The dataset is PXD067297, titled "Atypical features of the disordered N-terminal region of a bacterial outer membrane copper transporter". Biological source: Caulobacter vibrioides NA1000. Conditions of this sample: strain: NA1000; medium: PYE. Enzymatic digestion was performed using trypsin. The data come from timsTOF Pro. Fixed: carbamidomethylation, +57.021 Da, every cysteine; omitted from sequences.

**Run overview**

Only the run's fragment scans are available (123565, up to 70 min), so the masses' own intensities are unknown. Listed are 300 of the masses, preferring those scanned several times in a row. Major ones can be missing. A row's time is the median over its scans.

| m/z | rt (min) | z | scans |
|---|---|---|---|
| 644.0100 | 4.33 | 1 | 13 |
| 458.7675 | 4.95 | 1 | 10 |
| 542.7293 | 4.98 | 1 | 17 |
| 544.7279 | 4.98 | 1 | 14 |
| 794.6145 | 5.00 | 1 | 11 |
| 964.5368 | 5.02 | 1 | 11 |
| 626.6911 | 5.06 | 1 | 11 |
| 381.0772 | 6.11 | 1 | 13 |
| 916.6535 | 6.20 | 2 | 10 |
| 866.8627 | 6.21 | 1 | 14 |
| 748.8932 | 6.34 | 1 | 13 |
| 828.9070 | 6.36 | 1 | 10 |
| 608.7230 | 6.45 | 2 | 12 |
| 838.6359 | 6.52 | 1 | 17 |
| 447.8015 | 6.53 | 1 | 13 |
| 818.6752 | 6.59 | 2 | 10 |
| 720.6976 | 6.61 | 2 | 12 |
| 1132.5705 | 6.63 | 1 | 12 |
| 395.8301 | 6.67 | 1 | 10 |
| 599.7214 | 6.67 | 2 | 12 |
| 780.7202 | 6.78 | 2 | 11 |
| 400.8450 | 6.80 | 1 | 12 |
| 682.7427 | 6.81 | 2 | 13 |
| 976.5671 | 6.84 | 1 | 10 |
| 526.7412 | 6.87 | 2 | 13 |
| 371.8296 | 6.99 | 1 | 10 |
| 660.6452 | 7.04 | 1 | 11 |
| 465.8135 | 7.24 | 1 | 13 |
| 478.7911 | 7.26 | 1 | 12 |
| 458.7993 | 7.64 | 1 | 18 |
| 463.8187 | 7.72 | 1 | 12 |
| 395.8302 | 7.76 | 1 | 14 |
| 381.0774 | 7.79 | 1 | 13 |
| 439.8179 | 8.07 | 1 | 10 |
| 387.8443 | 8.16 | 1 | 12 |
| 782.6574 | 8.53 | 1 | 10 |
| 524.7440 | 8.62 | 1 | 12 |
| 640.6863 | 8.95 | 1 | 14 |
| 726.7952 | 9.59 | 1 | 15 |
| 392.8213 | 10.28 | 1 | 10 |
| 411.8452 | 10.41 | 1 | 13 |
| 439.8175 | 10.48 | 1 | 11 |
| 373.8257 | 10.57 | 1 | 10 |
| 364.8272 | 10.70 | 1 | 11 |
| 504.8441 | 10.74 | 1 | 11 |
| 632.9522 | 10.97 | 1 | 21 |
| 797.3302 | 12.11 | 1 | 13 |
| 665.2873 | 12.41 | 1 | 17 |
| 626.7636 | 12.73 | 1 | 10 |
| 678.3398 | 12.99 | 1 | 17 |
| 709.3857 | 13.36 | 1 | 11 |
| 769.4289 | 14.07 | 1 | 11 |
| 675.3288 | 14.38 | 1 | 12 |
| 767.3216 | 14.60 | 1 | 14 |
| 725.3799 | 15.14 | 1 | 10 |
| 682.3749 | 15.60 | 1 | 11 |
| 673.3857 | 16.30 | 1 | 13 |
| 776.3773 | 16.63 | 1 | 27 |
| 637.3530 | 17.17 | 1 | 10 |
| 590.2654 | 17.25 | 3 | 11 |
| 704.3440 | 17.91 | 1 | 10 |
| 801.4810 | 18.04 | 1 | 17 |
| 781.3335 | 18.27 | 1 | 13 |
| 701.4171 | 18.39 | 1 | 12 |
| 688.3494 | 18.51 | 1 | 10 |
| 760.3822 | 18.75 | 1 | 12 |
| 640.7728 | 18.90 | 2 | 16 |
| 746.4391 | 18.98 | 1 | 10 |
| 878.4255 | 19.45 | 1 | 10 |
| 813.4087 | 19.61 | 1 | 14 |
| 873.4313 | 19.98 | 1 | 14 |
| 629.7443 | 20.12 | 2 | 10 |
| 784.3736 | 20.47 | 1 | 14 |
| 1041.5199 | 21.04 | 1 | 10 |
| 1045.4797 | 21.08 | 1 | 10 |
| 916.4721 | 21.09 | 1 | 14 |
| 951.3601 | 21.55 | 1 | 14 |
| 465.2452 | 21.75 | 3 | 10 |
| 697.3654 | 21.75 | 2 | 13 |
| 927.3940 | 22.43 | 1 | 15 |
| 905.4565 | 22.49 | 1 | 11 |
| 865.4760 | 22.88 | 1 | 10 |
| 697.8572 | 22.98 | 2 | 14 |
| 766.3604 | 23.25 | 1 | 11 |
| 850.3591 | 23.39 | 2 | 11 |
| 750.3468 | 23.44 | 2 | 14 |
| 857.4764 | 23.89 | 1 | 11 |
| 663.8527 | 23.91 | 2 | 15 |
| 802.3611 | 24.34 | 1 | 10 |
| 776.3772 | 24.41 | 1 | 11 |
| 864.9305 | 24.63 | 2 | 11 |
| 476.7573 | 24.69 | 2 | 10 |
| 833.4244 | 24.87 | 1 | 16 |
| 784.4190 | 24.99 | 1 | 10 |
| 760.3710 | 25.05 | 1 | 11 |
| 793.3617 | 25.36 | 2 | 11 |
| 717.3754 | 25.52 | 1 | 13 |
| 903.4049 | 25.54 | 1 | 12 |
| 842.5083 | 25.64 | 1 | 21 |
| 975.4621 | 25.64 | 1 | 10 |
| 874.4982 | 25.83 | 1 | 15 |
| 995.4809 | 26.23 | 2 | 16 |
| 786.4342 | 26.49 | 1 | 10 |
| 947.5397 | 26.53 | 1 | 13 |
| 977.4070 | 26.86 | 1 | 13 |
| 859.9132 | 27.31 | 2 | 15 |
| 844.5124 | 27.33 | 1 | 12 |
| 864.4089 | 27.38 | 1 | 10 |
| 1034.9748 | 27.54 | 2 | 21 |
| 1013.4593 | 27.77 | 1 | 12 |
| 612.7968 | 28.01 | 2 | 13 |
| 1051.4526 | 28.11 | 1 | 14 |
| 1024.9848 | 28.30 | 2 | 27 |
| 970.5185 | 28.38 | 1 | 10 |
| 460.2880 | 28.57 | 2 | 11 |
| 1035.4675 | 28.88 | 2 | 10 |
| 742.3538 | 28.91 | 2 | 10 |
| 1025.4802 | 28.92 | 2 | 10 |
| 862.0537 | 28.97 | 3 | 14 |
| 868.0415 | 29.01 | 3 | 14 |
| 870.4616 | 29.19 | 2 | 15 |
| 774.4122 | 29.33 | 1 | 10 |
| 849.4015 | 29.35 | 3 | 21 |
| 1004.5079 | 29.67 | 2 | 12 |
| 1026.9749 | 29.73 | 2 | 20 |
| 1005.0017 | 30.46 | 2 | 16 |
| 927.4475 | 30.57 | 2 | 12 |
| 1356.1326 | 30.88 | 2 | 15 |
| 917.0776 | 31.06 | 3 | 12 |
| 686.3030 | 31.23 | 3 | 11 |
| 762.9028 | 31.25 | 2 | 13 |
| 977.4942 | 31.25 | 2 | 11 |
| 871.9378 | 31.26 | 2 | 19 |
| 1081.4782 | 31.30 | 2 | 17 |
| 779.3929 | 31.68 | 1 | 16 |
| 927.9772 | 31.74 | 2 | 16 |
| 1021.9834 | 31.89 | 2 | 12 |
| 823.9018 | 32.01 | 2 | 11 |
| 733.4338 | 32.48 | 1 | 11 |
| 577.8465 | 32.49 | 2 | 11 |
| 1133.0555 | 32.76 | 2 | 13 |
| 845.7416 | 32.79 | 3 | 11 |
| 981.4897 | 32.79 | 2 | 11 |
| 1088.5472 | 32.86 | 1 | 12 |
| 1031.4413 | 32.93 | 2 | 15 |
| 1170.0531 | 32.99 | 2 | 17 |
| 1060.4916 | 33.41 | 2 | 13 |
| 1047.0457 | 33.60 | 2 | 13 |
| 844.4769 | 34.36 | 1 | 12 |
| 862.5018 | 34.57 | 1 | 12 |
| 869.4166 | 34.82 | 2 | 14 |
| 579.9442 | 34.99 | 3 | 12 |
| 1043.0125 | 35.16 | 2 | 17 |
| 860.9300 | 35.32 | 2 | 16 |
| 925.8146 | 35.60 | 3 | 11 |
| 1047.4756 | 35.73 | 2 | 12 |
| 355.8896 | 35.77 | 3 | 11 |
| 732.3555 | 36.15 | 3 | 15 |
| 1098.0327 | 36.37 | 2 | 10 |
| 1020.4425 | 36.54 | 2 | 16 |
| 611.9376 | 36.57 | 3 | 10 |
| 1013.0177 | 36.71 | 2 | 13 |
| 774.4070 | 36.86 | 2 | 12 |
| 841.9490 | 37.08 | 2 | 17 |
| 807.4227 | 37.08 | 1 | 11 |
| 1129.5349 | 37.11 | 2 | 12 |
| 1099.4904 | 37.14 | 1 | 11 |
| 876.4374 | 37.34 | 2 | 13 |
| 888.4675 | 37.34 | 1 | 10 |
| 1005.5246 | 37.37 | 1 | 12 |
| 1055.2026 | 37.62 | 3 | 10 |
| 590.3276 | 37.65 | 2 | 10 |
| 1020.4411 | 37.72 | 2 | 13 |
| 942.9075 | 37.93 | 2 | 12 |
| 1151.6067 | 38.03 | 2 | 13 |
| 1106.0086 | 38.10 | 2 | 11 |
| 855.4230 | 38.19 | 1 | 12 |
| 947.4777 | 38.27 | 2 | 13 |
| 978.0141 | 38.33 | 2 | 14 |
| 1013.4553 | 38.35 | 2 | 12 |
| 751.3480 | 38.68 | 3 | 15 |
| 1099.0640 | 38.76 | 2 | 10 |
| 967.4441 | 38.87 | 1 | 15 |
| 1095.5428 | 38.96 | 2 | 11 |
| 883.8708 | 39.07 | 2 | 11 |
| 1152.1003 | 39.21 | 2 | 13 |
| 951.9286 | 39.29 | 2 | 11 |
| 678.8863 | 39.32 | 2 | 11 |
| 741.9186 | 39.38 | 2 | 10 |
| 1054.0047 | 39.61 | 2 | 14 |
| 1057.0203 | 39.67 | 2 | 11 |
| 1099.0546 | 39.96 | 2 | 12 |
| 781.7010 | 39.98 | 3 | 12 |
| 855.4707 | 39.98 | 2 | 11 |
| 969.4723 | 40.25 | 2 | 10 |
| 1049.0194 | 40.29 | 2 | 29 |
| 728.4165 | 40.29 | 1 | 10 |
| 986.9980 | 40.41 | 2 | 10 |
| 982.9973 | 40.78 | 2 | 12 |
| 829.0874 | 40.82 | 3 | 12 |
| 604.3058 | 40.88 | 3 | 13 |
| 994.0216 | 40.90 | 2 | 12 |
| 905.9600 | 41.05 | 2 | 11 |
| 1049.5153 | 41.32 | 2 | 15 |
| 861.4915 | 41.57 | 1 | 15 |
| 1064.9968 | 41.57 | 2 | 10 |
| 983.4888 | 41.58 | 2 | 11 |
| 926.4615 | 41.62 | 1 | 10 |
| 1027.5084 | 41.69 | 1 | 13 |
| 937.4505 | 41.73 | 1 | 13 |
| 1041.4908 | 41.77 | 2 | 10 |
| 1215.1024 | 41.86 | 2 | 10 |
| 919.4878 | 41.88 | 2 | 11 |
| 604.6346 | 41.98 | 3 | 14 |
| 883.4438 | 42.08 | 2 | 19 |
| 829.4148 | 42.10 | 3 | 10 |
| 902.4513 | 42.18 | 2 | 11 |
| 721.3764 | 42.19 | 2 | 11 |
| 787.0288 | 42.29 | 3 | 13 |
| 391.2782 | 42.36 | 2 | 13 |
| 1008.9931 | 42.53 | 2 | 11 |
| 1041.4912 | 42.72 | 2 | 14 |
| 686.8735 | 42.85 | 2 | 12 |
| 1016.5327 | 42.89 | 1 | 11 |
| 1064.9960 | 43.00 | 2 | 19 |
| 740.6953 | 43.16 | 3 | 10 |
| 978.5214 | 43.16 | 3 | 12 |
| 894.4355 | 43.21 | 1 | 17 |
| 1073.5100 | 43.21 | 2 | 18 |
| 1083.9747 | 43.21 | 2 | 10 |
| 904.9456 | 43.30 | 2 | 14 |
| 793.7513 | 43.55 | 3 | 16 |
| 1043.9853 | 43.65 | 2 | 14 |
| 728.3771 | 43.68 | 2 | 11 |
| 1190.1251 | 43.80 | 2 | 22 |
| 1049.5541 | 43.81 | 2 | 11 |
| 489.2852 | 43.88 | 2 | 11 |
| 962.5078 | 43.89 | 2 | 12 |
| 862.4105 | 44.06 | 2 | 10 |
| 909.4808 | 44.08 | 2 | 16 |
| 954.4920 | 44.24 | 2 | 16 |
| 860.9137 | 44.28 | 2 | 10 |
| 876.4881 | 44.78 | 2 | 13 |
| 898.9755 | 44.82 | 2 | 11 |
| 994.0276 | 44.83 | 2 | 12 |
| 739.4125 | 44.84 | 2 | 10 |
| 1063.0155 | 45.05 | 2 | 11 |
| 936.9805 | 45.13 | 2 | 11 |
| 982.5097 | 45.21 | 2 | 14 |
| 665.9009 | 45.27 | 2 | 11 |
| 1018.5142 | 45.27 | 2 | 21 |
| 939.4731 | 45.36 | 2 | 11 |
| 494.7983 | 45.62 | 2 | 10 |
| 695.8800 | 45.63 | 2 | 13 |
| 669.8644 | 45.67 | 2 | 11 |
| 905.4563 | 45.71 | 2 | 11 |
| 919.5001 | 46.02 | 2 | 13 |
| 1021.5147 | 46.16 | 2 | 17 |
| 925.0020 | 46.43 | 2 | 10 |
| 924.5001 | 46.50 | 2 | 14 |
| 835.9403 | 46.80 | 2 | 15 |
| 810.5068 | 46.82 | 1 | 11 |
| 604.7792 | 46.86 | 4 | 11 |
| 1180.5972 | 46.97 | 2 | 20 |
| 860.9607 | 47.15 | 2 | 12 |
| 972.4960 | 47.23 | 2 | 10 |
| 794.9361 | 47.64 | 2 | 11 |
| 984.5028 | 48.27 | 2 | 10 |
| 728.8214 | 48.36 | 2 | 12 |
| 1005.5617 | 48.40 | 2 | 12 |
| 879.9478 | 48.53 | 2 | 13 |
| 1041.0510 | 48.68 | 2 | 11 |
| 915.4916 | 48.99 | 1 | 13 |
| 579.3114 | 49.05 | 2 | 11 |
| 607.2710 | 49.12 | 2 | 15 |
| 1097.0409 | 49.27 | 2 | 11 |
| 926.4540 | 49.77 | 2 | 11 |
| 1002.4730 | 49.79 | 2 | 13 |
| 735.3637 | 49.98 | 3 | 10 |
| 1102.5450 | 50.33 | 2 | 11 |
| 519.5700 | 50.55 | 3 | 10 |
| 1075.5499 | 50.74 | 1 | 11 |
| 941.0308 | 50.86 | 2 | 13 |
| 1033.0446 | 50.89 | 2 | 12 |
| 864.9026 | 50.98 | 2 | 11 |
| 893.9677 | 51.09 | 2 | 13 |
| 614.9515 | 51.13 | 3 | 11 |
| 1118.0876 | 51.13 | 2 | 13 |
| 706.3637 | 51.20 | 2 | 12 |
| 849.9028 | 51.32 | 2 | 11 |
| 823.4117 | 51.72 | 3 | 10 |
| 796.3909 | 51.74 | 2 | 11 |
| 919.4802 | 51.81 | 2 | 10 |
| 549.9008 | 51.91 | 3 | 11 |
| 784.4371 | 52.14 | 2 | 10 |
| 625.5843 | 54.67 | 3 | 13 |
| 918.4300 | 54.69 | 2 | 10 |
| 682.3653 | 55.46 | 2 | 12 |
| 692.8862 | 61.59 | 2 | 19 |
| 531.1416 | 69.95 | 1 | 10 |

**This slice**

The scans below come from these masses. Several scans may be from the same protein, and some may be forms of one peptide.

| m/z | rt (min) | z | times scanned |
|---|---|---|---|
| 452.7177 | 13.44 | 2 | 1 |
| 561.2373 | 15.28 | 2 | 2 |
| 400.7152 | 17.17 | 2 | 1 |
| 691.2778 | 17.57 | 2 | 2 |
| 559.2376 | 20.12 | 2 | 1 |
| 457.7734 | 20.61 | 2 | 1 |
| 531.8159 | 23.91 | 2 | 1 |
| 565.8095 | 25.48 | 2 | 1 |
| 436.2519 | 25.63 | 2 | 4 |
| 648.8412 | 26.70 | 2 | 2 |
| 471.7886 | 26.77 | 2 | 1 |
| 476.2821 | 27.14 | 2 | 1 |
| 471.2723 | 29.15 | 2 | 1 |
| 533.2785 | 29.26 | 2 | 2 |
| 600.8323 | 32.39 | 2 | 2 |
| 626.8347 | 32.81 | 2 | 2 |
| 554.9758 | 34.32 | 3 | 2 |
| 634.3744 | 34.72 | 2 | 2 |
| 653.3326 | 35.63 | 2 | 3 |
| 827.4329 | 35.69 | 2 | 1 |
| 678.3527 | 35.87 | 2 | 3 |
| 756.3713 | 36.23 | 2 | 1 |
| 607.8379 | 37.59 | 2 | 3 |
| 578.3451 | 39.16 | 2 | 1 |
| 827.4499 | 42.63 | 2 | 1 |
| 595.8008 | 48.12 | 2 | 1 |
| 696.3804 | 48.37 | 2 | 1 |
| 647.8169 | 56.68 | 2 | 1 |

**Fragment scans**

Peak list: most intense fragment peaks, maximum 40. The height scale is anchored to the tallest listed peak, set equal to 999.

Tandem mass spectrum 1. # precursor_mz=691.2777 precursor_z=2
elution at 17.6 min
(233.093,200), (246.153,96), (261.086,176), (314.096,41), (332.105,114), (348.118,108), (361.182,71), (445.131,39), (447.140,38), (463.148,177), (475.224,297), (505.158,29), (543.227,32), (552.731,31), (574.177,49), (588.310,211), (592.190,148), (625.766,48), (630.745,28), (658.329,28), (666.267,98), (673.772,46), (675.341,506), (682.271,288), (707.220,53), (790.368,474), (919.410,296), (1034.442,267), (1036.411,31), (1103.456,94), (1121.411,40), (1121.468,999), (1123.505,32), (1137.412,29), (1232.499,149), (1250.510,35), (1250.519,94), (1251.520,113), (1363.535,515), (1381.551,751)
Assigned peaks:
m/z 233.093: a2
m/z 246.153: y2
m/z 348.118: b3
m/z 361.182: y3
m/z 463.148: b4
m/z 475.224: y4
m/z 574.177: b5-H2O
m/z 588.310: y5
m/z 592.190: b5
m/z 675.341: y6
m/z 682.271: parent-H2O^2
m/z 707.220: b6
m/z 790.368: y7
m/z 919.410: y8
m/z 1034.442: y9
m/z 1103.456: y10-H2O
m/z 1121.468: y10
m/z 1232.499: y11-H2O
m/z 1250.510: y11
m/z 1381.551: parent
ID: MESDEDSLNDAR
Posterior probability: 99%
Other candidates: none in contention
Source protein: Peptide chain release factor 2 (prfB, B8GWM3)

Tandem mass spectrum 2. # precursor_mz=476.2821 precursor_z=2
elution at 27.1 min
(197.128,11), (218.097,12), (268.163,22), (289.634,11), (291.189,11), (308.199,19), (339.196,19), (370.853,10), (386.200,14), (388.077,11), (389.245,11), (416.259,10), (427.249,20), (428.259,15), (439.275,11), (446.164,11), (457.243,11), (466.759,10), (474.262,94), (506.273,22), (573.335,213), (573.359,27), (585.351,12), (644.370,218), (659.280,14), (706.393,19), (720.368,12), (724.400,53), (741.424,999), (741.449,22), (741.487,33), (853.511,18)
Assigned peaks:
m/z 268.163: internal PAV
m/z 308.199: b3
m/z 386.200: y3-NH3
m/z 457.243: y4-NH3
m/z 474.262: y4
m/z 573.335: y5
m/z 644.370: y6
m/z 724.400: y7-NH3
m/z 741.424: y7
ID: PLPAVAVER
Posterior probability: 99%
Other candidates: none in contention
Source protein: Heme:hemopexin-binding protein (CCNA_00639, A0A0H3C583)

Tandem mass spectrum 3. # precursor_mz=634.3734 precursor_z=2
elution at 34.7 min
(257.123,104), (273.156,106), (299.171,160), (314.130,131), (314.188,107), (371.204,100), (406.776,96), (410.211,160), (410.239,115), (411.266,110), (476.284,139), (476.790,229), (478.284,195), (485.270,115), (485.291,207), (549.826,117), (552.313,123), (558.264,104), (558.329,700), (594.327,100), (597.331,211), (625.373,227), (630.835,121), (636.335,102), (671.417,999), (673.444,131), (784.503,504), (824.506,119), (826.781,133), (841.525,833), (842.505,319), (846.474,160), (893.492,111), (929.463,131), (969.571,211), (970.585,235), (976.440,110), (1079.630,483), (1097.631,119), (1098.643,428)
Assigned peaks:
m/z 257.123: internal GAQ
m/z 299.171: b4
m/z 410.211: b5-NH3
m/z 476.790: y9-NH3^2
m/z 485.291: y9^2
m/z 558.329: y5
m/z 597.331: b7
m/z 625.373: parent-H2O^2
m/z 671.417: y6
m/z 784.503: y7
m/z 824.506: y8-NH3
m/z 841.525: y8
m/z 969.571: y9
m/z 1097.631: y11
ID: AVGAQGLIVNVAR
Posterior probability: 99%
Other candidates: none in contention
Source protein: Gluconate 2-dehydrogenase (CCNA_02230, A0A0H3C9W1)

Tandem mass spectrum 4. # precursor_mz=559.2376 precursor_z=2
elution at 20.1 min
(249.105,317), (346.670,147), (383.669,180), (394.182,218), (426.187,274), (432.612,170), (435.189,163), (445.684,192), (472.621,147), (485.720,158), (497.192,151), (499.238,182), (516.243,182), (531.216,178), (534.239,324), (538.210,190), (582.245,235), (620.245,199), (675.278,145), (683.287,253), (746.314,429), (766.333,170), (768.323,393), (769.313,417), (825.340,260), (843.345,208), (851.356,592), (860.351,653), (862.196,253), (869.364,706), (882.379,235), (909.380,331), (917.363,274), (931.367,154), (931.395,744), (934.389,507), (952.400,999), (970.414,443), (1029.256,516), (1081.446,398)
Assigned peaks:
m/z 249.105: y2
m/z 394.182: internal ANAH
m/z 426.187: b8-H2O^2
m/z 435.189: b8^2
m/z 485.720: b9^2
m/z 538.210: y5
m/z 675.278: y6
m/z 746.314: y7
m/z 768.323: b7
m/z 843.345: y8-NH3
m/z 851.356: b8-H2O
m/z 860.351: y8
m/z 869.364: b8
m/z 931.395: y9
m/z 952.400: b9-H2O
m/z 970.414: b9
ID: WANAHGMTTE
Posterior probability: 99%
Other candidates: none in contention
Source protein: Peptide chain release factor 2 (prfB, B8GWM3)

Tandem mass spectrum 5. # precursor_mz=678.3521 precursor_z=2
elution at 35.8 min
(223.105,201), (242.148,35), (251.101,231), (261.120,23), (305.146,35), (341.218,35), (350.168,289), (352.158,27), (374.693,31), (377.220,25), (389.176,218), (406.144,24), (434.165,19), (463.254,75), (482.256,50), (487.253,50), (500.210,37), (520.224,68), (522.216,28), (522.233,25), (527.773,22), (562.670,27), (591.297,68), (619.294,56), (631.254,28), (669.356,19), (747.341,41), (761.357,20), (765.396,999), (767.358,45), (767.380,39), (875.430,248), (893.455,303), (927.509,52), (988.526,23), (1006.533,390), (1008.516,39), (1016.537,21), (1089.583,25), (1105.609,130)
Assigned peaks:
m/z 223.105: a2
m/z 242.148: internal LQ
m/z 251.101: b2
m/z 341.218: internal VLQ
m/z 350.168: b3
m/z 374.693: y6-NH3^2
m/z 377.220: y3
m/z 463.254: b4
m/z 520.224: internal PYQM
m/z 522.233: internal YQMV
m/z 669.356: parent-H2O^2
m/z 765.396: y6
m/z 893.455: y7
m/z 1006.533: y8
m/z 1105.609: y9
ID: SYVLQPYQMVK
Posterior probability: 99%
Other candidates: none in contention
Source protein: Peptide chain release factor 2 (prfB, B8GWM3)

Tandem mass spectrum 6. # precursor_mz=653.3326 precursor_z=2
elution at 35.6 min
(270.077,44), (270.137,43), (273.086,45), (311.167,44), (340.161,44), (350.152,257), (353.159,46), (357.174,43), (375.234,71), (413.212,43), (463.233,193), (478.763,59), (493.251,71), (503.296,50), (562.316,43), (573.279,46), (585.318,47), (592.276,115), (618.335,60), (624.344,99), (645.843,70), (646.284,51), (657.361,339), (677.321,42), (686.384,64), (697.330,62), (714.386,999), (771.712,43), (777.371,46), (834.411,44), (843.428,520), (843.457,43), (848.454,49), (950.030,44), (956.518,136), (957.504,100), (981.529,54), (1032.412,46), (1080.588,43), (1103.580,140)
Assigned peaks:
m/z 340.161: internal GPGQ
m/z 350.152: b3
m/z 375.234: y3
m/z 413.212: y8-H2O^2
m/z 463.233: b4
m/z 478.763: y9^2
m/z 503.296: y4
m/z 592.276: b5
m/z 657.361: y6
m/z 714.386: y7
m/z 843.428: y8
m/z 956.518: y9
m/z 1103.580: y10
ID: MAFLEGPGQSIR
Posterior probability: 99%
Other candidates: none in contention
Source protein: Gluconate 2-dehydrogenase (CCNA_02230, A0A0H3C9W1)

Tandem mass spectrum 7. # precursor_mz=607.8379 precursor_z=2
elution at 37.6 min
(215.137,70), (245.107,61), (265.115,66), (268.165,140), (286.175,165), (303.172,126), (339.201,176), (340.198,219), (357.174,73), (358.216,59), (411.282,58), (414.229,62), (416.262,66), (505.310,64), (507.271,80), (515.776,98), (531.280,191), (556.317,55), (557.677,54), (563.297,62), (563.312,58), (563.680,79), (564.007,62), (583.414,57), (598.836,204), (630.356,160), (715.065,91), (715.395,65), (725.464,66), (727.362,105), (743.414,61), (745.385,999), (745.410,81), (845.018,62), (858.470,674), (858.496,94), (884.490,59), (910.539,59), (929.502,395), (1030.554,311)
Assigned peaks:
m/z 215.137: internal LT
m/z 268.165: b3-H2O
m/z 286.175: b3
m/z 303.172: y3
m/z 339.201: b4-H2O
m/z 357.174: internal DLGA
m/z 416.262: y4
m/z 507.271: y10-NH3^2
m/z 515.776: y10^2
m/z 531.280: y5
m/z 563.312: y11-H2O^2
m/z 598.836: parent-H2O^2
m/z 630.356: y6
m/z 727.362: y7-H2O
m/z 745.385: y7
m/z 858.470: y8
m/z 929.502: y9
m/z 1030.554: y10
ID: ALTAIDVDLGAR
Posterior probability: 99%
Other candidates: none in contention
Source protein: Ribonuclease, CafA family (CCNA_02426, A0A0H3C9R2)

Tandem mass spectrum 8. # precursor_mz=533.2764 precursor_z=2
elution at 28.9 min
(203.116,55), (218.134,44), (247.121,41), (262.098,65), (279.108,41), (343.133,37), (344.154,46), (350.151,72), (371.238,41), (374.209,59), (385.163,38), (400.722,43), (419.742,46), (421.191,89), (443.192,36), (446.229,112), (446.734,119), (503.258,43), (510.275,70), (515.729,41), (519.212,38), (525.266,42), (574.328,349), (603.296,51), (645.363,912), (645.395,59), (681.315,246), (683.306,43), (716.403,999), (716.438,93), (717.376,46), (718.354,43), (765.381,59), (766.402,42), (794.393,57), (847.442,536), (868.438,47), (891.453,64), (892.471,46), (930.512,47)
Assigned peaks:
m/z 350.151: b3
m/z 374.209: y3
m/z 421.191: b4
m/z 574.328: y5
m/z 645.363: y6
m/z 716.403: y7
m/z 847.442: y8
ID: AFMAASLAQR
Posterior probability: 99%
Other candidates: none in contention
Source protein: Peptide chain release factor 2 (prfB, B8GWM3)

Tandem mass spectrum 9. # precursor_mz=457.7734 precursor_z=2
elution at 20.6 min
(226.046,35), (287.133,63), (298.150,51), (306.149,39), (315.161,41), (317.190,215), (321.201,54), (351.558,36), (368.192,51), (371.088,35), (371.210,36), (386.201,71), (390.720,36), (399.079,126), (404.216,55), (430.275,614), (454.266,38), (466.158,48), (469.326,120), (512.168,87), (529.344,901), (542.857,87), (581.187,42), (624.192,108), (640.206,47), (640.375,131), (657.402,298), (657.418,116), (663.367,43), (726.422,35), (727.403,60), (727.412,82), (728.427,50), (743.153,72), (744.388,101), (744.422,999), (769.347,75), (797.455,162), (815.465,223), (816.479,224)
Assigned peaks:
m/z 287.133: internal ASQ
m/z 315.161: internal SQV
m/z 317.190: y3
m/z 368.192: b4-H2O
m/z 386.201: b4
m/z 430.275: y4
m/z 529.344: y5
m/z 640.375: y6-NH3
m/z 657.402: y6
m/z 726.422: y7-H2O
m/z 727.412: y7-NH3
m/z 744.422: y7
m/z 797.455: y8-H2O
m/z 815.465: y8
ID: VASQVLAAR
Posterior probability: 99%
Other candidates: none in contention
Source protein: Heme:hemopexin-binding protein (CCNA_00639, A0A0H3C583)

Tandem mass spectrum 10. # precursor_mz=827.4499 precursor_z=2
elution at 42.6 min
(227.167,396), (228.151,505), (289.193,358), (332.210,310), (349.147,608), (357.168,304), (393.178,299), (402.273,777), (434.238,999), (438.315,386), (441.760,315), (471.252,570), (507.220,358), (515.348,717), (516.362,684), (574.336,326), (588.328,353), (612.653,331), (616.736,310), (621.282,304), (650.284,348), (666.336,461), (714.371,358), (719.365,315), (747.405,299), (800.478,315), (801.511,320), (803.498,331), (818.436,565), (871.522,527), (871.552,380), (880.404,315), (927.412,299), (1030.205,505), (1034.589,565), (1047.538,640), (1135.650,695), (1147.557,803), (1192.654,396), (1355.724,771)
Assigned peaks:
m/z 289.193: y3
m/z 393.178: internal AYGT
m/z 402.273: y4
m/z 515.348: y5
m/z 588.328: y12-NH3^2
m/z 800.478: y8
m/z 818.436: parent-H2O^2
m/z 871.522: y9
m/z 1034.589: y10
m/z 1135.650: y11
m/z 1192.654: y12
m/z 1355.724: y13
ID: LNAYGTYADAVIIAAK
Posterior probability: 99%
Other candidates: none in contention
Source protein: Heme:hemopexin-binding protein (CCNA_00639, A0A0H3C583)

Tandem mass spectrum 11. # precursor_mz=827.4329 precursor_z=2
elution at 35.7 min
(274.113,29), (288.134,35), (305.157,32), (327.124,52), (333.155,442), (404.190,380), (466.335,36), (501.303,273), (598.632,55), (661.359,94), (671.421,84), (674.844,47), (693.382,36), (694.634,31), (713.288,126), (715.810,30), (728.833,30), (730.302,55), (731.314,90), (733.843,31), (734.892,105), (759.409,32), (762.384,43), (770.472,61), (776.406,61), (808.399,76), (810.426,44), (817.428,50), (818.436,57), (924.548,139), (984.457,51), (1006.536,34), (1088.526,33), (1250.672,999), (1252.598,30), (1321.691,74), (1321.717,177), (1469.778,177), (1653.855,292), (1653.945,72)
Assigned peaks:
m/z 305.157: a3
m/z 333.155: b3
m/z 404.190: b4
m/z 501.303: y5
m/z 661.359: y14^2
m/z 713.288: b7-NH3
m/z 734.892: y15^2
m/z 770.472: y8
m/z 818.436: parent-H2O^2
m/z 924.548: y10
m/z 1250.672: y13
m/z 1321.717: y14
m/z 1653.855: parent
ID: NAFAPDNPGVGIGPISK
Posterior probability: 90%
Other candidates: none in contention
Source protein: Ribonuclease, CafA family (CCNA_02426, A0A0H3C9R2)

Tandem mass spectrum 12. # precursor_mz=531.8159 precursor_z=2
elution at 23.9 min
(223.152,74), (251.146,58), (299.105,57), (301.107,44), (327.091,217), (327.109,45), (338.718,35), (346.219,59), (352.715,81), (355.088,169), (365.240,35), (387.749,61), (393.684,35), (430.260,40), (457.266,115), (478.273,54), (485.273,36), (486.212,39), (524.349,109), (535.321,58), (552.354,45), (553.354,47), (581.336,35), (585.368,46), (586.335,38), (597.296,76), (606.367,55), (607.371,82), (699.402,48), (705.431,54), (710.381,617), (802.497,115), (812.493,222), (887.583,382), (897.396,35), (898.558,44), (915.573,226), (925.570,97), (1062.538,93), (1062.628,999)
Assigned peaks:
m/z 223.152: a2
m/z 251.146: b2
m/z 346.219: b3-H2O
m/z 457.266: y4
m/z 478.273: b4
m/z 585.368: y5
m/z 606.367: b5
m/z 699.402: y6
m/z 802.497: b7
m/z 812.493: y7
m/z 887.583: a8
m/z 898.558: b8-NH3
m/z 915.573: b8
m/z 925.570: y8
m/z 1062.628: parent
ID: HLINKPVIE
Posterior probability: 99%
Other candidates: none in contention
Source protein: Gluconate 2-dehydrogenase (CCNA_02230, A0A0H3C9W1)

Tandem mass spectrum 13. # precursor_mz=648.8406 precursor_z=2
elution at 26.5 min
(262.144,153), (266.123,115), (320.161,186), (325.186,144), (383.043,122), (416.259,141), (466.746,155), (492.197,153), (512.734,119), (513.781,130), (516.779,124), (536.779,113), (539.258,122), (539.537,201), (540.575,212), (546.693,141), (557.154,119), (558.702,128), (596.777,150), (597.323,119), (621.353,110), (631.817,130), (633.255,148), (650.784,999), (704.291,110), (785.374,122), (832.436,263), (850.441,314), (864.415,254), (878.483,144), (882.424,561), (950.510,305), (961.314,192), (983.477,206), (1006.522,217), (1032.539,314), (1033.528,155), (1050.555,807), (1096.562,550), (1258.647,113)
Assigned peaks:
m/z 325.186: b6^2
m/z 516.779: b11-H2O^2
m/z 785.374: y8
m/z 864.415: y9-H2O
m/z 878.483: b9
m/z 882.424: y9
m/z 983.477: y10
m/z 1032.539: b11-H2O
m/z 1050.555: b11
m/z 1096.562: y11
ID: TVLTPHTAGATLD
Posterior probability: 99%
Other candidates: none in contention
Source protein: Gluconate 2-dehydrogenase (CCNA_02230, A0A0H3C9W1)

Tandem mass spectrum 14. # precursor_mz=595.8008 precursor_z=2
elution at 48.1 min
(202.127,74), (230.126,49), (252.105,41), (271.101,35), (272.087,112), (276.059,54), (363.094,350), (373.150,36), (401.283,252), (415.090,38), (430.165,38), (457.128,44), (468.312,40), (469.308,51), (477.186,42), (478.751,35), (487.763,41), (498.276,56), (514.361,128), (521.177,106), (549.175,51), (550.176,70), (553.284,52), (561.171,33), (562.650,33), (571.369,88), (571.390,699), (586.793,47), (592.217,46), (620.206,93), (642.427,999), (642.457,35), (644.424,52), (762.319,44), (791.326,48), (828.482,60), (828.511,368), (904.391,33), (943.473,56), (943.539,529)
Assigned peaks:
m/z 363.094: b3
m/z 373.150: internal DWA
m/z 401.283: y3
m/z 521.177: a4
m/z 549.175: b4
m/z 571.390: y5
m/z 586.793: parent-H2O^2
m/z 592.217: a5
m/z 620.206: b5
m/z 642.427: y6
m/z 828.511: y7
m/z 943.539: y8
ID: SCDWAGILLR
Posterior probability: 99%
Other candidates: none in contention
Source protein: Peptide chain release factor 2 (prfB, B8GWM3)

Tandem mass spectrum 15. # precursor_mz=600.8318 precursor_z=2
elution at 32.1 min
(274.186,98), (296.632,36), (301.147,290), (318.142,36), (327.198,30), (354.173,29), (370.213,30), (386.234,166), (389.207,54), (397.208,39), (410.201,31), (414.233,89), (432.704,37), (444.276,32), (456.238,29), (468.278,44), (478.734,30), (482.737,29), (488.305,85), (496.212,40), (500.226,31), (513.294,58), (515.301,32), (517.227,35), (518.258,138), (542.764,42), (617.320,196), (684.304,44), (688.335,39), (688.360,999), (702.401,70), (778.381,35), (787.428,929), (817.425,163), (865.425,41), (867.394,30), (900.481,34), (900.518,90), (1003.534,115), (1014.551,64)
Assigned peaks:
m/z 274.186: y2
m/z 301.147: b3
m/z 327.198: internal VNI
m/z 386.234: a4
m/z 389.207: y3
m/z 397.208: b4-NH3
m/z 414.233: b4
m/z 513.294: b5
m/z 518.258: y4
m/z 617.320: y5
m/z 688.360: y6
m/z 787.428: y7
m/z 900.518: y8
m/z 1014.551: y9
ID: SVNIVAVEDVR
Posterior probability: 99%
Other candidates: none in contention
Source protein: CRP-family transcription regulator (CCNA_01478, A0A0H3C6P7)

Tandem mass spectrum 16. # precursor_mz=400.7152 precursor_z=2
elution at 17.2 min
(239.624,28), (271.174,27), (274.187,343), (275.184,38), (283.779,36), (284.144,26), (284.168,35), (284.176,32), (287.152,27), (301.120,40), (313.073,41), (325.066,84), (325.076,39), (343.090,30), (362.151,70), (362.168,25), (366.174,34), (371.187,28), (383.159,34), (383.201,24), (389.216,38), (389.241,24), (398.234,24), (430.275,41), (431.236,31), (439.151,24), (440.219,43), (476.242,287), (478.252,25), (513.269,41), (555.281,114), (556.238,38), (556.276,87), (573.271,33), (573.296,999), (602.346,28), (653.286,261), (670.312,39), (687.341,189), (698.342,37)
Assigned peaks:
m/z 274.187: y2
m/z 287.152: y5^2
m/z 389.216: y3
m/z 476.242: y4
m/z 555.281: y5-H2O
m/z 556.276: y5-NH3
m/z 573.296: y5
m/z 670.312: y6-NH3
m/z 687.341: y6
ID: INPSDVR
Posterior probability: 99%
Other candidates: none in contention
Source protein: Peptide chain release factor 2 (prfB, B8GWM3)

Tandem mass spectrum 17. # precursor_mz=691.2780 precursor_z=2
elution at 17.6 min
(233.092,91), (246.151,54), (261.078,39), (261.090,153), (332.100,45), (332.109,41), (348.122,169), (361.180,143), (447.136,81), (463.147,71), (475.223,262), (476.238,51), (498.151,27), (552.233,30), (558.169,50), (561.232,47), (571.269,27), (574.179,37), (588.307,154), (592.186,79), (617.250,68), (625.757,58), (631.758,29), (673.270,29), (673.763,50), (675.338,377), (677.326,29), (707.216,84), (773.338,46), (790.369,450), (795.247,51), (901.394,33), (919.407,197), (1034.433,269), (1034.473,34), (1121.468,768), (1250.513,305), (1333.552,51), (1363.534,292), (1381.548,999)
The same precursor as scan 1 and at about the same time. Recurring here: scan 1's y4, y5, y6, y7, y8, y9, y10 and y11.
Assigned peaks:
m/z 233.092: a2
m/z 246.151: y2
m/z 261.090: b2
m/z 332.109: internal ESD
m/z 348.122: b3
m/z 361.180: y3
m/z 447.136: internal SDED
m/z 463.147: b4
m/z 475.223: y4
m/z 552.233: y10-H2O^2
m/z 561.232: y10^2
m/z 574.179: b5-H2O
m/z 588.307: y5
m/z 592.186: b5
m/z 617.250: y11-NH3^2
m/z 625.757: y11^2
m/z 675.338: y6
m/z 707.216: b6
m/z 773.338: y7-NH3
m/z 790.369: y7
m/z 901.394: y8-H2O
m/z 919.407: y8
m/z 1034.433: y9
m/z 1121.468: y10
m/z 1250.513: y11
m/z 1381.548: parent
ID: MESDEDSLNDAR
Posterior probability: 99%
Other candidates: none in contention
Source protein: Peptide chain release factor 2 (prfB, B8GWM3)

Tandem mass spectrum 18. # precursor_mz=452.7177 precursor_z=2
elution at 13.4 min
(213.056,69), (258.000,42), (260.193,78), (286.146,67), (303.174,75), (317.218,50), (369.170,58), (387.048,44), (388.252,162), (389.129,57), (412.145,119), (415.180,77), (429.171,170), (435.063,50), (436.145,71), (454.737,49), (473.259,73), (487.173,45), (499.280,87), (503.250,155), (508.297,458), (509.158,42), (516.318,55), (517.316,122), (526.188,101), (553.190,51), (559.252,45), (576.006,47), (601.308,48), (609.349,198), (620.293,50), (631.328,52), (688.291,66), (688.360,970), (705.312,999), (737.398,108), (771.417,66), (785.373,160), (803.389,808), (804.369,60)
Assigned peaks:
m/z 260.193: y2
m/z 317.218: y3
m/z 388.252: y4
m/z 389.129: b4
m/z 499.280: y5-NH3
m/z 516.318: y5
m/z 688.360: y7
m/z 785.373: y8-H2O
m/z 803.389: y8
ID: TDGDQAGIK
Posterior probability: 99%
Other candidates: none in contention
Source protein: Peptide chain release factor 2 (prfB, B8GWM3)

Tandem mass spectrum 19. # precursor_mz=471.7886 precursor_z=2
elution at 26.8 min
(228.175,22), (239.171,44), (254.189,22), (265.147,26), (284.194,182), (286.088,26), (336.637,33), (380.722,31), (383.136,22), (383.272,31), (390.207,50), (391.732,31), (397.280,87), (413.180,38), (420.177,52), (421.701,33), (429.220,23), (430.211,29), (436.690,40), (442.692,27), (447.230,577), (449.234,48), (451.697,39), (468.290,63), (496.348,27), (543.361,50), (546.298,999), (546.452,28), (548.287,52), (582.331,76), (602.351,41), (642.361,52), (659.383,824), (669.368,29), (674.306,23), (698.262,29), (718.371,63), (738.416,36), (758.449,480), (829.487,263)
Assigned peaks:
m/z 284.194: b3
m/z 390.207: y3
m/z 397.280: b4
m/z 429.220: y4-H2O
m/z 447.230: y4
m/z 496.348: b5
m/z 546.298: y5
m/z 642.361: y6-NH3
m/z 659.383: y6
m/z 758.449: y7
m/z 829.487: y8
ID: LAVLVGSQR
Posterior probability: 99%
Other candidates: none in contention
Source protein: CRP-family transcription regulator (CCNA_01478, A0A0H3C6P7)

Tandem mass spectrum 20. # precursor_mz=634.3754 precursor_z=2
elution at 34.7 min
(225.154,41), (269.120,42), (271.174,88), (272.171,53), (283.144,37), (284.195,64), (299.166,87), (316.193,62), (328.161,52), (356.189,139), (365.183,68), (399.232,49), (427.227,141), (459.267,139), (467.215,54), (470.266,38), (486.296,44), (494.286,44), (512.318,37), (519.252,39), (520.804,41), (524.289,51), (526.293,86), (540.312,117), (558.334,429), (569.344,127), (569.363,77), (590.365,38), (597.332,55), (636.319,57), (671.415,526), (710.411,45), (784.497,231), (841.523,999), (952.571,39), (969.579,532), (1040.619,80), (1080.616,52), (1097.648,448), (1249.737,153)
Same precursor as scan 3 and at about the same time. The peaks in common include scan 3's b4, b7, y5, y6, y7, y8, y9 and y11.
Assigned peaks:
m/z 271.174: a4
m/z 284.195: internal GLI
m/z 299.166: b4
m/z 356.189: internal VGAQ
m/z 399.232: a5
m/z 427.227: b5
m/z 459.267: y4
m/z 467.215: b6-NH3
m/z 520.804: y10^2
m/z 558.334: y5
m/z 597.332: b7
m/z 671.415: y6
m/z 710.411: b8
m/z 784.497: y7
m/z 841.523: y8
m/z 952.571: y9-NH3
m/z 969.579: y9
m/z 1040.619: y10
m/z 1080.616: y11-NH3
m/z 1097.648: y11
ID: AVGAQGLIVNVAR
Posterior probability: 99%
Other candidates: none in contention
Source protein: Gluconate 2-dehydrogenase (CCNA_02230, A0A0H3C9W1)

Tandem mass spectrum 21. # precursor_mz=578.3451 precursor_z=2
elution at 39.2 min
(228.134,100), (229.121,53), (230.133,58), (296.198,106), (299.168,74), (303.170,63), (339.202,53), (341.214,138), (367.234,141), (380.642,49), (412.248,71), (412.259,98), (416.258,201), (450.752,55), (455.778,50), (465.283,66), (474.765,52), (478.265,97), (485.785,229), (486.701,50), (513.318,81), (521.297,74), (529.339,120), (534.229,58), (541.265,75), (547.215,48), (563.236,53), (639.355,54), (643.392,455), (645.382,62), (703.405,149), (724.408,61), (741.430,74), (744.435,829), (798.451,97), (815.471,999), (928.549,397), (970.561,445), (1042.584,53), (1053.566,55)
Assigned peaks:
m/z 228.134: b2
m/z 299.168: internal NLA
m/z 303.170: y3
m/z 341.214: b3
m/z 412.259: b4
m/z 416.258: y4
m/z 455.778: y9-H2O^2
m/z 529.339: y5
m/z 643.392: y6
m/z 744.435: y7
m/z 798.451: y8-NH3
m/z 815.471: y8
m/z 928.549: y9
m/z 1042.584: y10
ID: LNLATNLIGAR
Posterior probability: 99%
Other candidates: none in contention
Source protein: Heme:hemopexin-binding protein (CCNA_00639, A0A0H3C583)

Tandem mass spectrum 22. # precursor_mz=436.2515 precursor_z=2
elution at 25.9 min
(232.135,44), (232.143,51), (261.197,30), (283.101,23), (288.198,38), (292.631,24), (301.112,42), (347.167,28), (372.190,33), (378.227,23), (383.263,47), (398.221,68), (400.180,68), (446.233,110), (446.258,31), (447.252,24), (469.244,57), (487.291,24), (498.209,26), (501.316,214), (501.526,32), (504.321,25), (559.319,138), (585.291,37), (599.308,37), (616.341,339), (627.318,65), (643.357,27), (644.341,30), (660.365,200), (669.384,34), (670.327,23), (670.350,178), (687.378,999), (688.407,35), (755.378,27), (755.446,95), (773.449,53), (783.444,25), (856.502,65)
Assigned peaks:
m/z 288.198: y2
m/z 301.112: internal ADN
m/z 400.180: internal ADNV
m/z 501.316: y4
m/z 599.308: y5-NH3
m/z 616.341: y5
m/z 670.350: y6-NH3
m/z 687.378: y6
m/z 783.444: y7-NH3
ID: ALADNVLR
Posterior probability: 95%
Other candidates: none in contention
Source protein: Heme:hemopexin-binding protein (CCNA_00639, A0A0H3C583)

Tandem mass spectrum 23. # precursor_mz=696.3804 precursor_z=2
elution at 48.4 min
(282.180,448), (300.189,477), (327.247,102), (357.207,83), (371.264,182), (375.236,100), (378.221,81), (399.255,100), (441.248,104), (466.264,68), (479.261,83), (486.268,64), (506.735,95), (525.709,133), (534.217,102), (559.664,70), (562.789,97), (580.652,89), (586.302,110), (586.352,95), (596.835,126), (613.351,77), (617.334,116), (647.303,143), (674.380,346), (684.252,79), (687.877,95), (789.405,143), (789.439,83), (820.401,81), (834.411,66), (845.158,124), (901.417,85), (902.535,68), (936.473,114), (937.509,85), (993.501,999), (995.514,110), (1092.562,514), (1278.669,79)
Assigned peaks:
m/z 282.180: b3-H2O
m/z 300.189: b3
m/z 371.264: a4
m/z 399.255: b4
m/z 674.380: y6
m/z 789.405: y7
m/z 936.473: y8
m/z 993.501: y9
m/z 1092.562: y10
m/z 1278.669: y12
ID: ISVVGFDDISLAR
Posterior probability: 99%
Other candidates: none in contention
Source protein: LacI-family transcriptional regulator SucR (CCNA_01195, A0A0H3C7J3)

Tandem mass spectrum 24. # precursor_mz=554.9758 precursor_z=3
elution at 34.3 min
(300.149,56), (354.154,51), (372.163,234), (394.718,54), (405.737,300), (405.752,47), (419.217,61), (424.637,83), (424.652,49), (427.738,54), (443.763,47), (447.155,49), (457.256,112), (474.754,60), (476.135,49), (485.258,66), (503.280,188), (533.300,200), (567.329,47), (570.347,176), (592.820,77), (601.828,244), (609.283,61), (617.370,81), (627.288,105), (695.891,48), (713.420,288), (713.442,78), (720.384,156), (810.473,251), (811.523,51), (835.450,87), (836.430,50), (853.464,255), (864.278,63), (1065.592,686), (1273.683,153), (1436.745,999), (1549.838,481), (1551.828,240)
Assigned peaks:
m/z 372.163: internal YAH
m/z 405.737: y8^2
m/z 503.280: y5
m/z 533.300: y11^2
m/z 592.820: y12-H2O^2
m/z 601.828: y12^2
m/z 713.420: y7
m/z 810.473: y8
m/z 835.450: b8-H2O
m/z 853.464: b8
m/z 1065.592: y11
m/z 1273.683: y13
m/z 1436.745: y14
m/z 1549.838: y15
ID: LLYAHPSAPPLGLGEK
Posterior probability: 99%
Other candidates: none in contention
Source protein: Heme:hemopexin-binding protein (CCNA_00639, A0A0H3C583)

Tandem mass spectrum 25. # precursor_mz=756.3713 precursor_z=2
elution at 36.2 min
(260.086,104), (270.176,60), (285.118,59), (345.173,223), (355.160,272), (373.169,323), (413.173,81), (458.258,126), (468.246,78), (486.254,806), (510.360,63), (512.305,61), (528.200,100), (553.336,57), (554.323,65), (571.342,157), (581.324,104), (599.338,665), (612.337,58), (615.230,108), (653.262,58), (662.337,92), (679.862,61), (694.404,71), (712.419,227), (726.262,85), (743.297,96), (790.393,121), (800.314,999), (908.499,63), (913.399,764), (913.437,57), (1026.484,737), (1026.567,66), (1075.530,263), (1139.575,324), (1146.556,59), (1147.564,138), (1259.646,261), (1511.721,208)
Assigned peaks:
m/z 260.086: b3
m/z 285.118: y2
m/z 345.173: a4
m/z 355.160: b4-H2O
m/z 373.169: b4
m/z 413.173: y3
m/z 458.258: a5
m/z 468.246: b5-H2O
m/z 486.254: b5
m/z 528.200: y4
m/z 571.342: a6
m/z 581.324: b6-H2O
m/z 599.338: b6
m/z 615.230: y5
m/z 694.404: b7-H2O
m/z 712.419: b7
m/z 726.262: y6-NH3
m/z 743.297: y6
m/z 800.314: y7
m/z 913.399: y8
m/z 1026.484: y9
m/z 1139.575: y10
m/z 1511.721: parent
ID: SDGLLIIGQSDQHE
Posterior probability: 99%
Other candidates: none in contention
Source protein: LacI-family transcriptional regulator SucR (CCNA_01195, A0A0H3C7J3)

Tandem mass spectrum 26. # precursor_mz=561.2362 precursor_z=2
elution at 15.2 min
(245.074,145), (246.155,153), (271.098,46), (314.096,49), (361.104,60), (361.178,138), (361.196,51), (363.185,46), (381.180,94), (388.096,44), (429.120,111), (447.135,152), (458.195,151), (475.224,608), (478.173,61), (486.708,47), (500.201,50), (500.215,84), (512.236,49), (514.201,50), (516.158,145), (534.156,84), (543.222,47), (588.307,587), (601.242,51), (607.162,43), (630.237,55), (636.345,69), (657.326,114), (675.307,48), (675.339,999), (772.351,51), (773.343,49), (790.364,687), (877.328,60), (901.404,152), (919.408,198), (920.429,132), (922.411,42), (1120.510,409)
Compared with scan 1, this peptide measures about 260.08 Da lighter. The peaks in common include that scan's y2, y3, y4, y5, y6, y7 and y8. Moved by the same mass: scan 1's b6 to 447.135 (b4 here).
Assigned peaks:
m/z 245.074: internal DE
m/z 246.155: y2
m/z 314.096: b3-H2O
m/z 361.178: y3
m/z 429.120: b4-H2O
m/z 447.135: b4
m/z 458.195: y4-NH3
m/z 475.224: y4
m/z 516.158: b5-H2O
m/z 588.307: y5
m/z 657.326: y6-H2O
m/z 675.339: y6
m/z 772.351: y7-H2O
m/z 773.343: y7-NH3
m/z 790.364: y7
m/z 901.404: y8-H2O
m/z 919.408: y8
ID: SDEDSLNDAR
Posterior probability: 99%
Other candidates: none in contention
Source protein: Peptide chain release factor 2 (prfB, B8GWM3)

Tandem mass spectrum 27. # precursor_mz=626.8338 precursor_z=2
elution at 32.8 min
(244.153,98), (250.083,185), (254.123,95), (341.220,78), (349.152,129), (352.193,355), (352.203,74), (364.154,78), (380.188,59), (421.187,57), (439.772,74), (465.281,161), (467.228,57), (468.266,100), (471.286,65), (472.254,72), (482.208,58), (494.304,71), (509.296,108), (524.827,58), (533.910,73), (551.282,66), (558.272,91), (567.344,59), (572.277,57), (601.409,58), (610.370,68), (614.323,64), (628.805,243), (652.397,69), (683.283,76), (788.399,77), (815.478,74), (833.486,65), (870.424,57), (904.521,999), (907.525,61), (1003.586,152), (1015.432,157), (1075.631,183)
Assigned peaks:
m/z 250.083: y2
m/z 349.152: y3
m/z 352.193: b3
m/z 465.281: b4
m/z 788.399: y8
m/z 815.478: b8-H2O
m/z 833.486: b8
m/z 904.521: b9
m/z 1003.586: b10
ID: LTHIPTGIAVAC
Posterior probability: 70%
Other candidates: none in contention
Source protein: Peptide chain release factor 2 (prfB, B8GWM3), if the peptide is right

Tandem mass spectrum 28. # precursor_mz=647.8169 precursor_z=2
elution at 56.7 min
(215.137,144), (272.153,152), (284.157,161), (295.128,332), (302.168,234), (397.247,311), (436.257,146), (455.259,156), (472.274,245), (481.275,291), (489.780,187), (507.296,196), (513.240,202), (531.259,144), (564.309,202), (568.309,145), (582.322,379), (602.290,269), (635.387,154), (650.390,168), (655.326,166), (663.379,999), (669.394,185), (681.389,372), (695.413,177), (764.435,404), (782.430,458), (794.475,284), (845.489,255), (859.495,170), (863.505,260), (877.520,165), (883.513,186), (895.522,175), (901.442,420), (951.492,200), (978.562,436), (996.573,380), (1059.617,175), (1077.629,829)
Assigned peaks:
m/z 295.128: y2
m/z 513.240: b6-H2O
m/z 531.259: b6
m/z 602.290: b7
m/z 655.326: b8-H2O
m/z 901.442: b10
ID: AGTLGMAALDVFE
Posterior probability: 80%
Other candidates: none in contention
Source protein: Gluconate 2-dehydrogenase (CCNA_02230, A0A0H3C9W1), if the peptide is right

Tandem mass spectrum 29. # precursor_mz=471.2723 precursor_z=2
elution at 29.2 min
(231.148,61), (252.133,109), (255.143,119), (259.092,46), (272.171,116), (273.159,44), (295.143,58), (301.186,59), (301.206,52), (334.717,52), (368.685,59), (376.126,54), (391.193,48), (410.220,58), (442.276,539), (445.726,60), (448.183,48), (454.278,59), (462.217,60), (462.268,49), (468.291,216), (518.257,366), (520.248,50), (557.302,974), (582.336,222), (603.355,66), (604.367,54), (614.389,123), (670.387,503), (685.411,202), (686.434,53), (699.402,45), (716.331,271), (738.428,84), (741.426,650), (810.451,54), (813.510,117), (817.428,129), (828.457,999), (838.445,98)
Assigned peaks:
m/z 255.143: y2-NH3
m/z 272.171: y2
m/z 442.276: y4
m/z 462.268: parent-H2O^2
m/z 557.302: b6
m/z 670.387: b7
m/z 741.426: y7
m/z 810.451: y8-H2O
m/z 828.457: y8
ID: ISAIDGLPR
Posterior probability: 99%
Other candidates: none in contention
Source protein: CRP-family transcription regulator (CCNA_01478, A0A0H3C6P7)

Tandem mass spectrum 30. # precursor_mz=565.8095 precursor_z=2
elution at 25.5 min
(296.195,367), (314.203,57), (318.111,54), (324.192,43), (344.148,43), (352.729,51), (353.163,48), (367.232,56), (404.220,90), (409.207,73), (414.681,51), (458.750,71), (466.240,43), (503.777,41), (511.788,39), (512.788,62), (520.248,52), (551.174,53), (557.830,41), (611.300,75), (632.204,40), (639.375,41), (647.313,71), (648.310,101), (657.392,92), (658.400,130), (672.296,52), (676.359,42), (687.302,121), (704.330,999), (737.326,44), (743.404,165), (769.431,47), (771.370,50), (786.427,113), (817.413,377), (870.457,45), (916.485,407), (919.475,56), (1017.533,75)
Assigned peaks:
m/z 296.195: b3-H2O
m/z 314.203: b3
m/z 404.220: y4
m/z 409.207: y8^2
m/z 458.750: y9^2
m/z 647.313: y6
m/z 687.302: y7-NH3
m/z 704.330: y7
m/z 817.413: y8
m/z 916.485: y9
m/z 1017.533: y10
ID: LTVLGQDASAR
Posterior probability: 99%
Other candidates: none in contention
Source protein: Heme:hemopexin-binding protein (CCNA_00639, A0A0H3C583)

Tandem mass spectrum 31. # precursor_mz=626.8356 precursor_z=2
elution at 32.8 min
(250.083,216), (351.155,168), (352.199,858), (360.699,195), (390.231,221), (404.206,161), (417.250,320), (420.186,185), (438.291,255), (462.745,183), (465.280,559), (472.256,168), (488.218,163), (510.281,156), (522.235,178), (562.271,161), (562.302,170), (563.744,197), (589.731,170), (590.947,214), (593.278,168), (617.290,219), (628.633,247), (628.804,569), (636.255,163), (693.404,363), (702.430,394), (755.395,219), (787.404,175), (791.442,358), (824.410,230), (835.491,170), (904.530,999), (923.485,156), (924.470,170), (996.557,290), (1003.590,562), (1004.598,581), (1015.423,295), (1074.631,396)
Assigned peaks:
m/z 250.083: y2
m/z 352.199: b3
m/z 360.699: b7^2
m/z 417.250: b8^2
m/z 420.186: y4
m/z 465.280: b4
m/z 904.530: b9
m/z 1003.590: b10
m/z 1004.598: b10 13C
m/z 1074.631: b11
ID: LTHIPTGIAVAC
Posterior probability: 99%
Other candidates: none in contention
Source protein: Peptide chain release factor 2 (prfB, B8GWM3)

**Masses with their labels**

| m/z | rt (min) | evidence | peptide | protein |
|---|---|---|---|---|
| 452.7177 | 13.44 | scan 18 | TDGDQAGIK | prfB |
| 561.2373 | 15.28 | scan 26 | SDEDSLNDAR | prfB |
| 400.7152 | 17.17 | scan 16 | INPSDVR | prfB |
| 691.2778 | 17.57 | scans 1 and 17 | MESDEDSLNDAR | prfB |
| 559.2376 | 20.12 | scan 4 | WANAHGMTTE | prfB |
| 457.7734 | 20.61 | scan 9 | VASQVLAAR | Heme:hemopexin-binding protein (A0A0H3C583) |
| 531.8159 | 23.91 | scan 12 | HLINKPVIE | Gluconate 2-dehydrogenase (A0A0H3C9W1) |
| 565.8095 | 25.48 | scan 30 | LTVLGQDASAR | Heme:hemopexin-binding protein (A0A0H3C583) |
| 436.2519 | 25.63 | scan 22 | ALADNVLR | Heme:hemopexin-binding protein (A0A0H3C583) |
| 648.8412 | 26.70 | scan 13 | TVLTPHTAGATLD | Gluconate 2-dehydrogenase (A0A0H3C9W1) |
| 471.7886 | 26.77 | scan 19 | LAVLVGSQR | CRP-family transcription regulator (A0A0H3C6P7) |
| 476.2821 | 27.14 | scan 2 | PLPAVAVER | Heme:hemopexin-binding protein (A0A0H3C583) |
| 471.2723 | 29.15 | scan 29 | ISAIDGLPR | CRP-family transcription regulator (A0A0H3C6P7) |
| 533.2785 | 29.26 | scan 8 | AFMAASLAQR | prfB |
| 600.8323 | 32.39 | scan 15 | SVNIVAVEDVR | CRP-family transcription regulator (A0A0H3C6P7) |
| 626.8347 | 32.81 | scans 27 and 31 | LTHIPTGIAVAC | prfB |
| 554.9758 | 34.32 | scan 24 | LLYAHPSAPPLGLGEK | Heme:hemopexin-binding protein (A0A0H3C583) |
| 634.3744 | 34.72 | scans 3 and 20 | AVGAQGLIVNVAR | Gluconate 2-dehydrogenase (A0A0H3C9W1) |
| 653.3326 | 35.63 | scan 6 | MAFLEGPGQSIR | Gluconate 2-dehydrogenase (A0A0H3C9W1) |
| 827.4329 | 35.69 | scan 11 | NAFAPDNPGVGIGPISK | Ribonuclease, CafA family (A0A0H3C9R2) |
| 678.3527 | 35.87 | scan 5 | SYVLQPYQMVK | prfB |
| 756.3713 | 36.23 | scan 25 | SDGLLIIGQSDQHE | LacI-family transcriptional regulator SucR (A0A0H3C7J3) |
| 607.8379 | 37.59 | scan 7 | ALTAIDVDLGAR | Ribonuclease, CafA family (A0A0H3C9R2) |
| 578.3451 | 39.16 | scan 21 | LNLATNLIGAR | Heme:hemopexin-binding protein (A0A0H3C583) |
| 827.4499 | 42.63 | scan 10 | LNAYGTYADAVIIAAK | Heme:hemopexin-binding protein (A0A0H3C583) |
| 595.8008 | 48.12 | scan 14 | SCDWAGILLR | prfB |
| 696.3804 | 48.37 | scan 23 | ISVVGFDDISLAR | LacI-family transcriptional regulator SucR (A0A0H3C7J3) |
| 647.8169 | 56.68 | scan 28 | AGTLGMAALDVFE (uncertain) | Gluconate 2-dehydrogenase (A0A0H3C9W1), if the peptide is right |

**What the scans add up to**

- Scans 1, 4, 5, 8, 14, 16, 17, 18, 26 and 31: 9 peptides of Peptide chain release factor 2 (prfB, B8GWM3). These scans cover residues 84-95, 136-145, 150-159, 164-172, 229-235, 258-269, 320-330 and 351-360 of its 371 residues. Scan 27 may belong here too.
- Scans 2, 9, 10, 21, 22, 24 and 30: 7 peptides of Heme:hemopexin-binding protein (CCNA_00639, A0A0H3C583). These scans cover residues 116-126, 141-149, 245-260, 270-280, 384-392, 495-510 and 526-533 of its 541 residues.
- Scans 3, 6, 12, 13 and 20: 4 peptides of Gluconate 2-dehydrogenase (CCNA_02230, A0A0H3C9W1). These scans cover residues 41-52, 216-237 and 279-291 of its 319 residues. Scan 28 may belong here too.
- Scans 7 and 11: 2 peptides of Ribonuclease, CafA family (CCNA_02426, A0A0H3C9R2). These scans cover residues 176-187 and 240-256 of its 353 residues.
- Scans 15, 19 and 29: 3 peptides of CRP-family transcription regulator (CCNA_01478, A0A0H3C6P7). These scans cover residues 100-119 and 198-206 of its 248 residues.
- Scans 23 and 25: 2 peptides of LacI-family transcriptional regulator SucR (CCNA_01195, A0A0H3C7J3). These scans cover residues 132-145 and 282-294 of its 341 residues.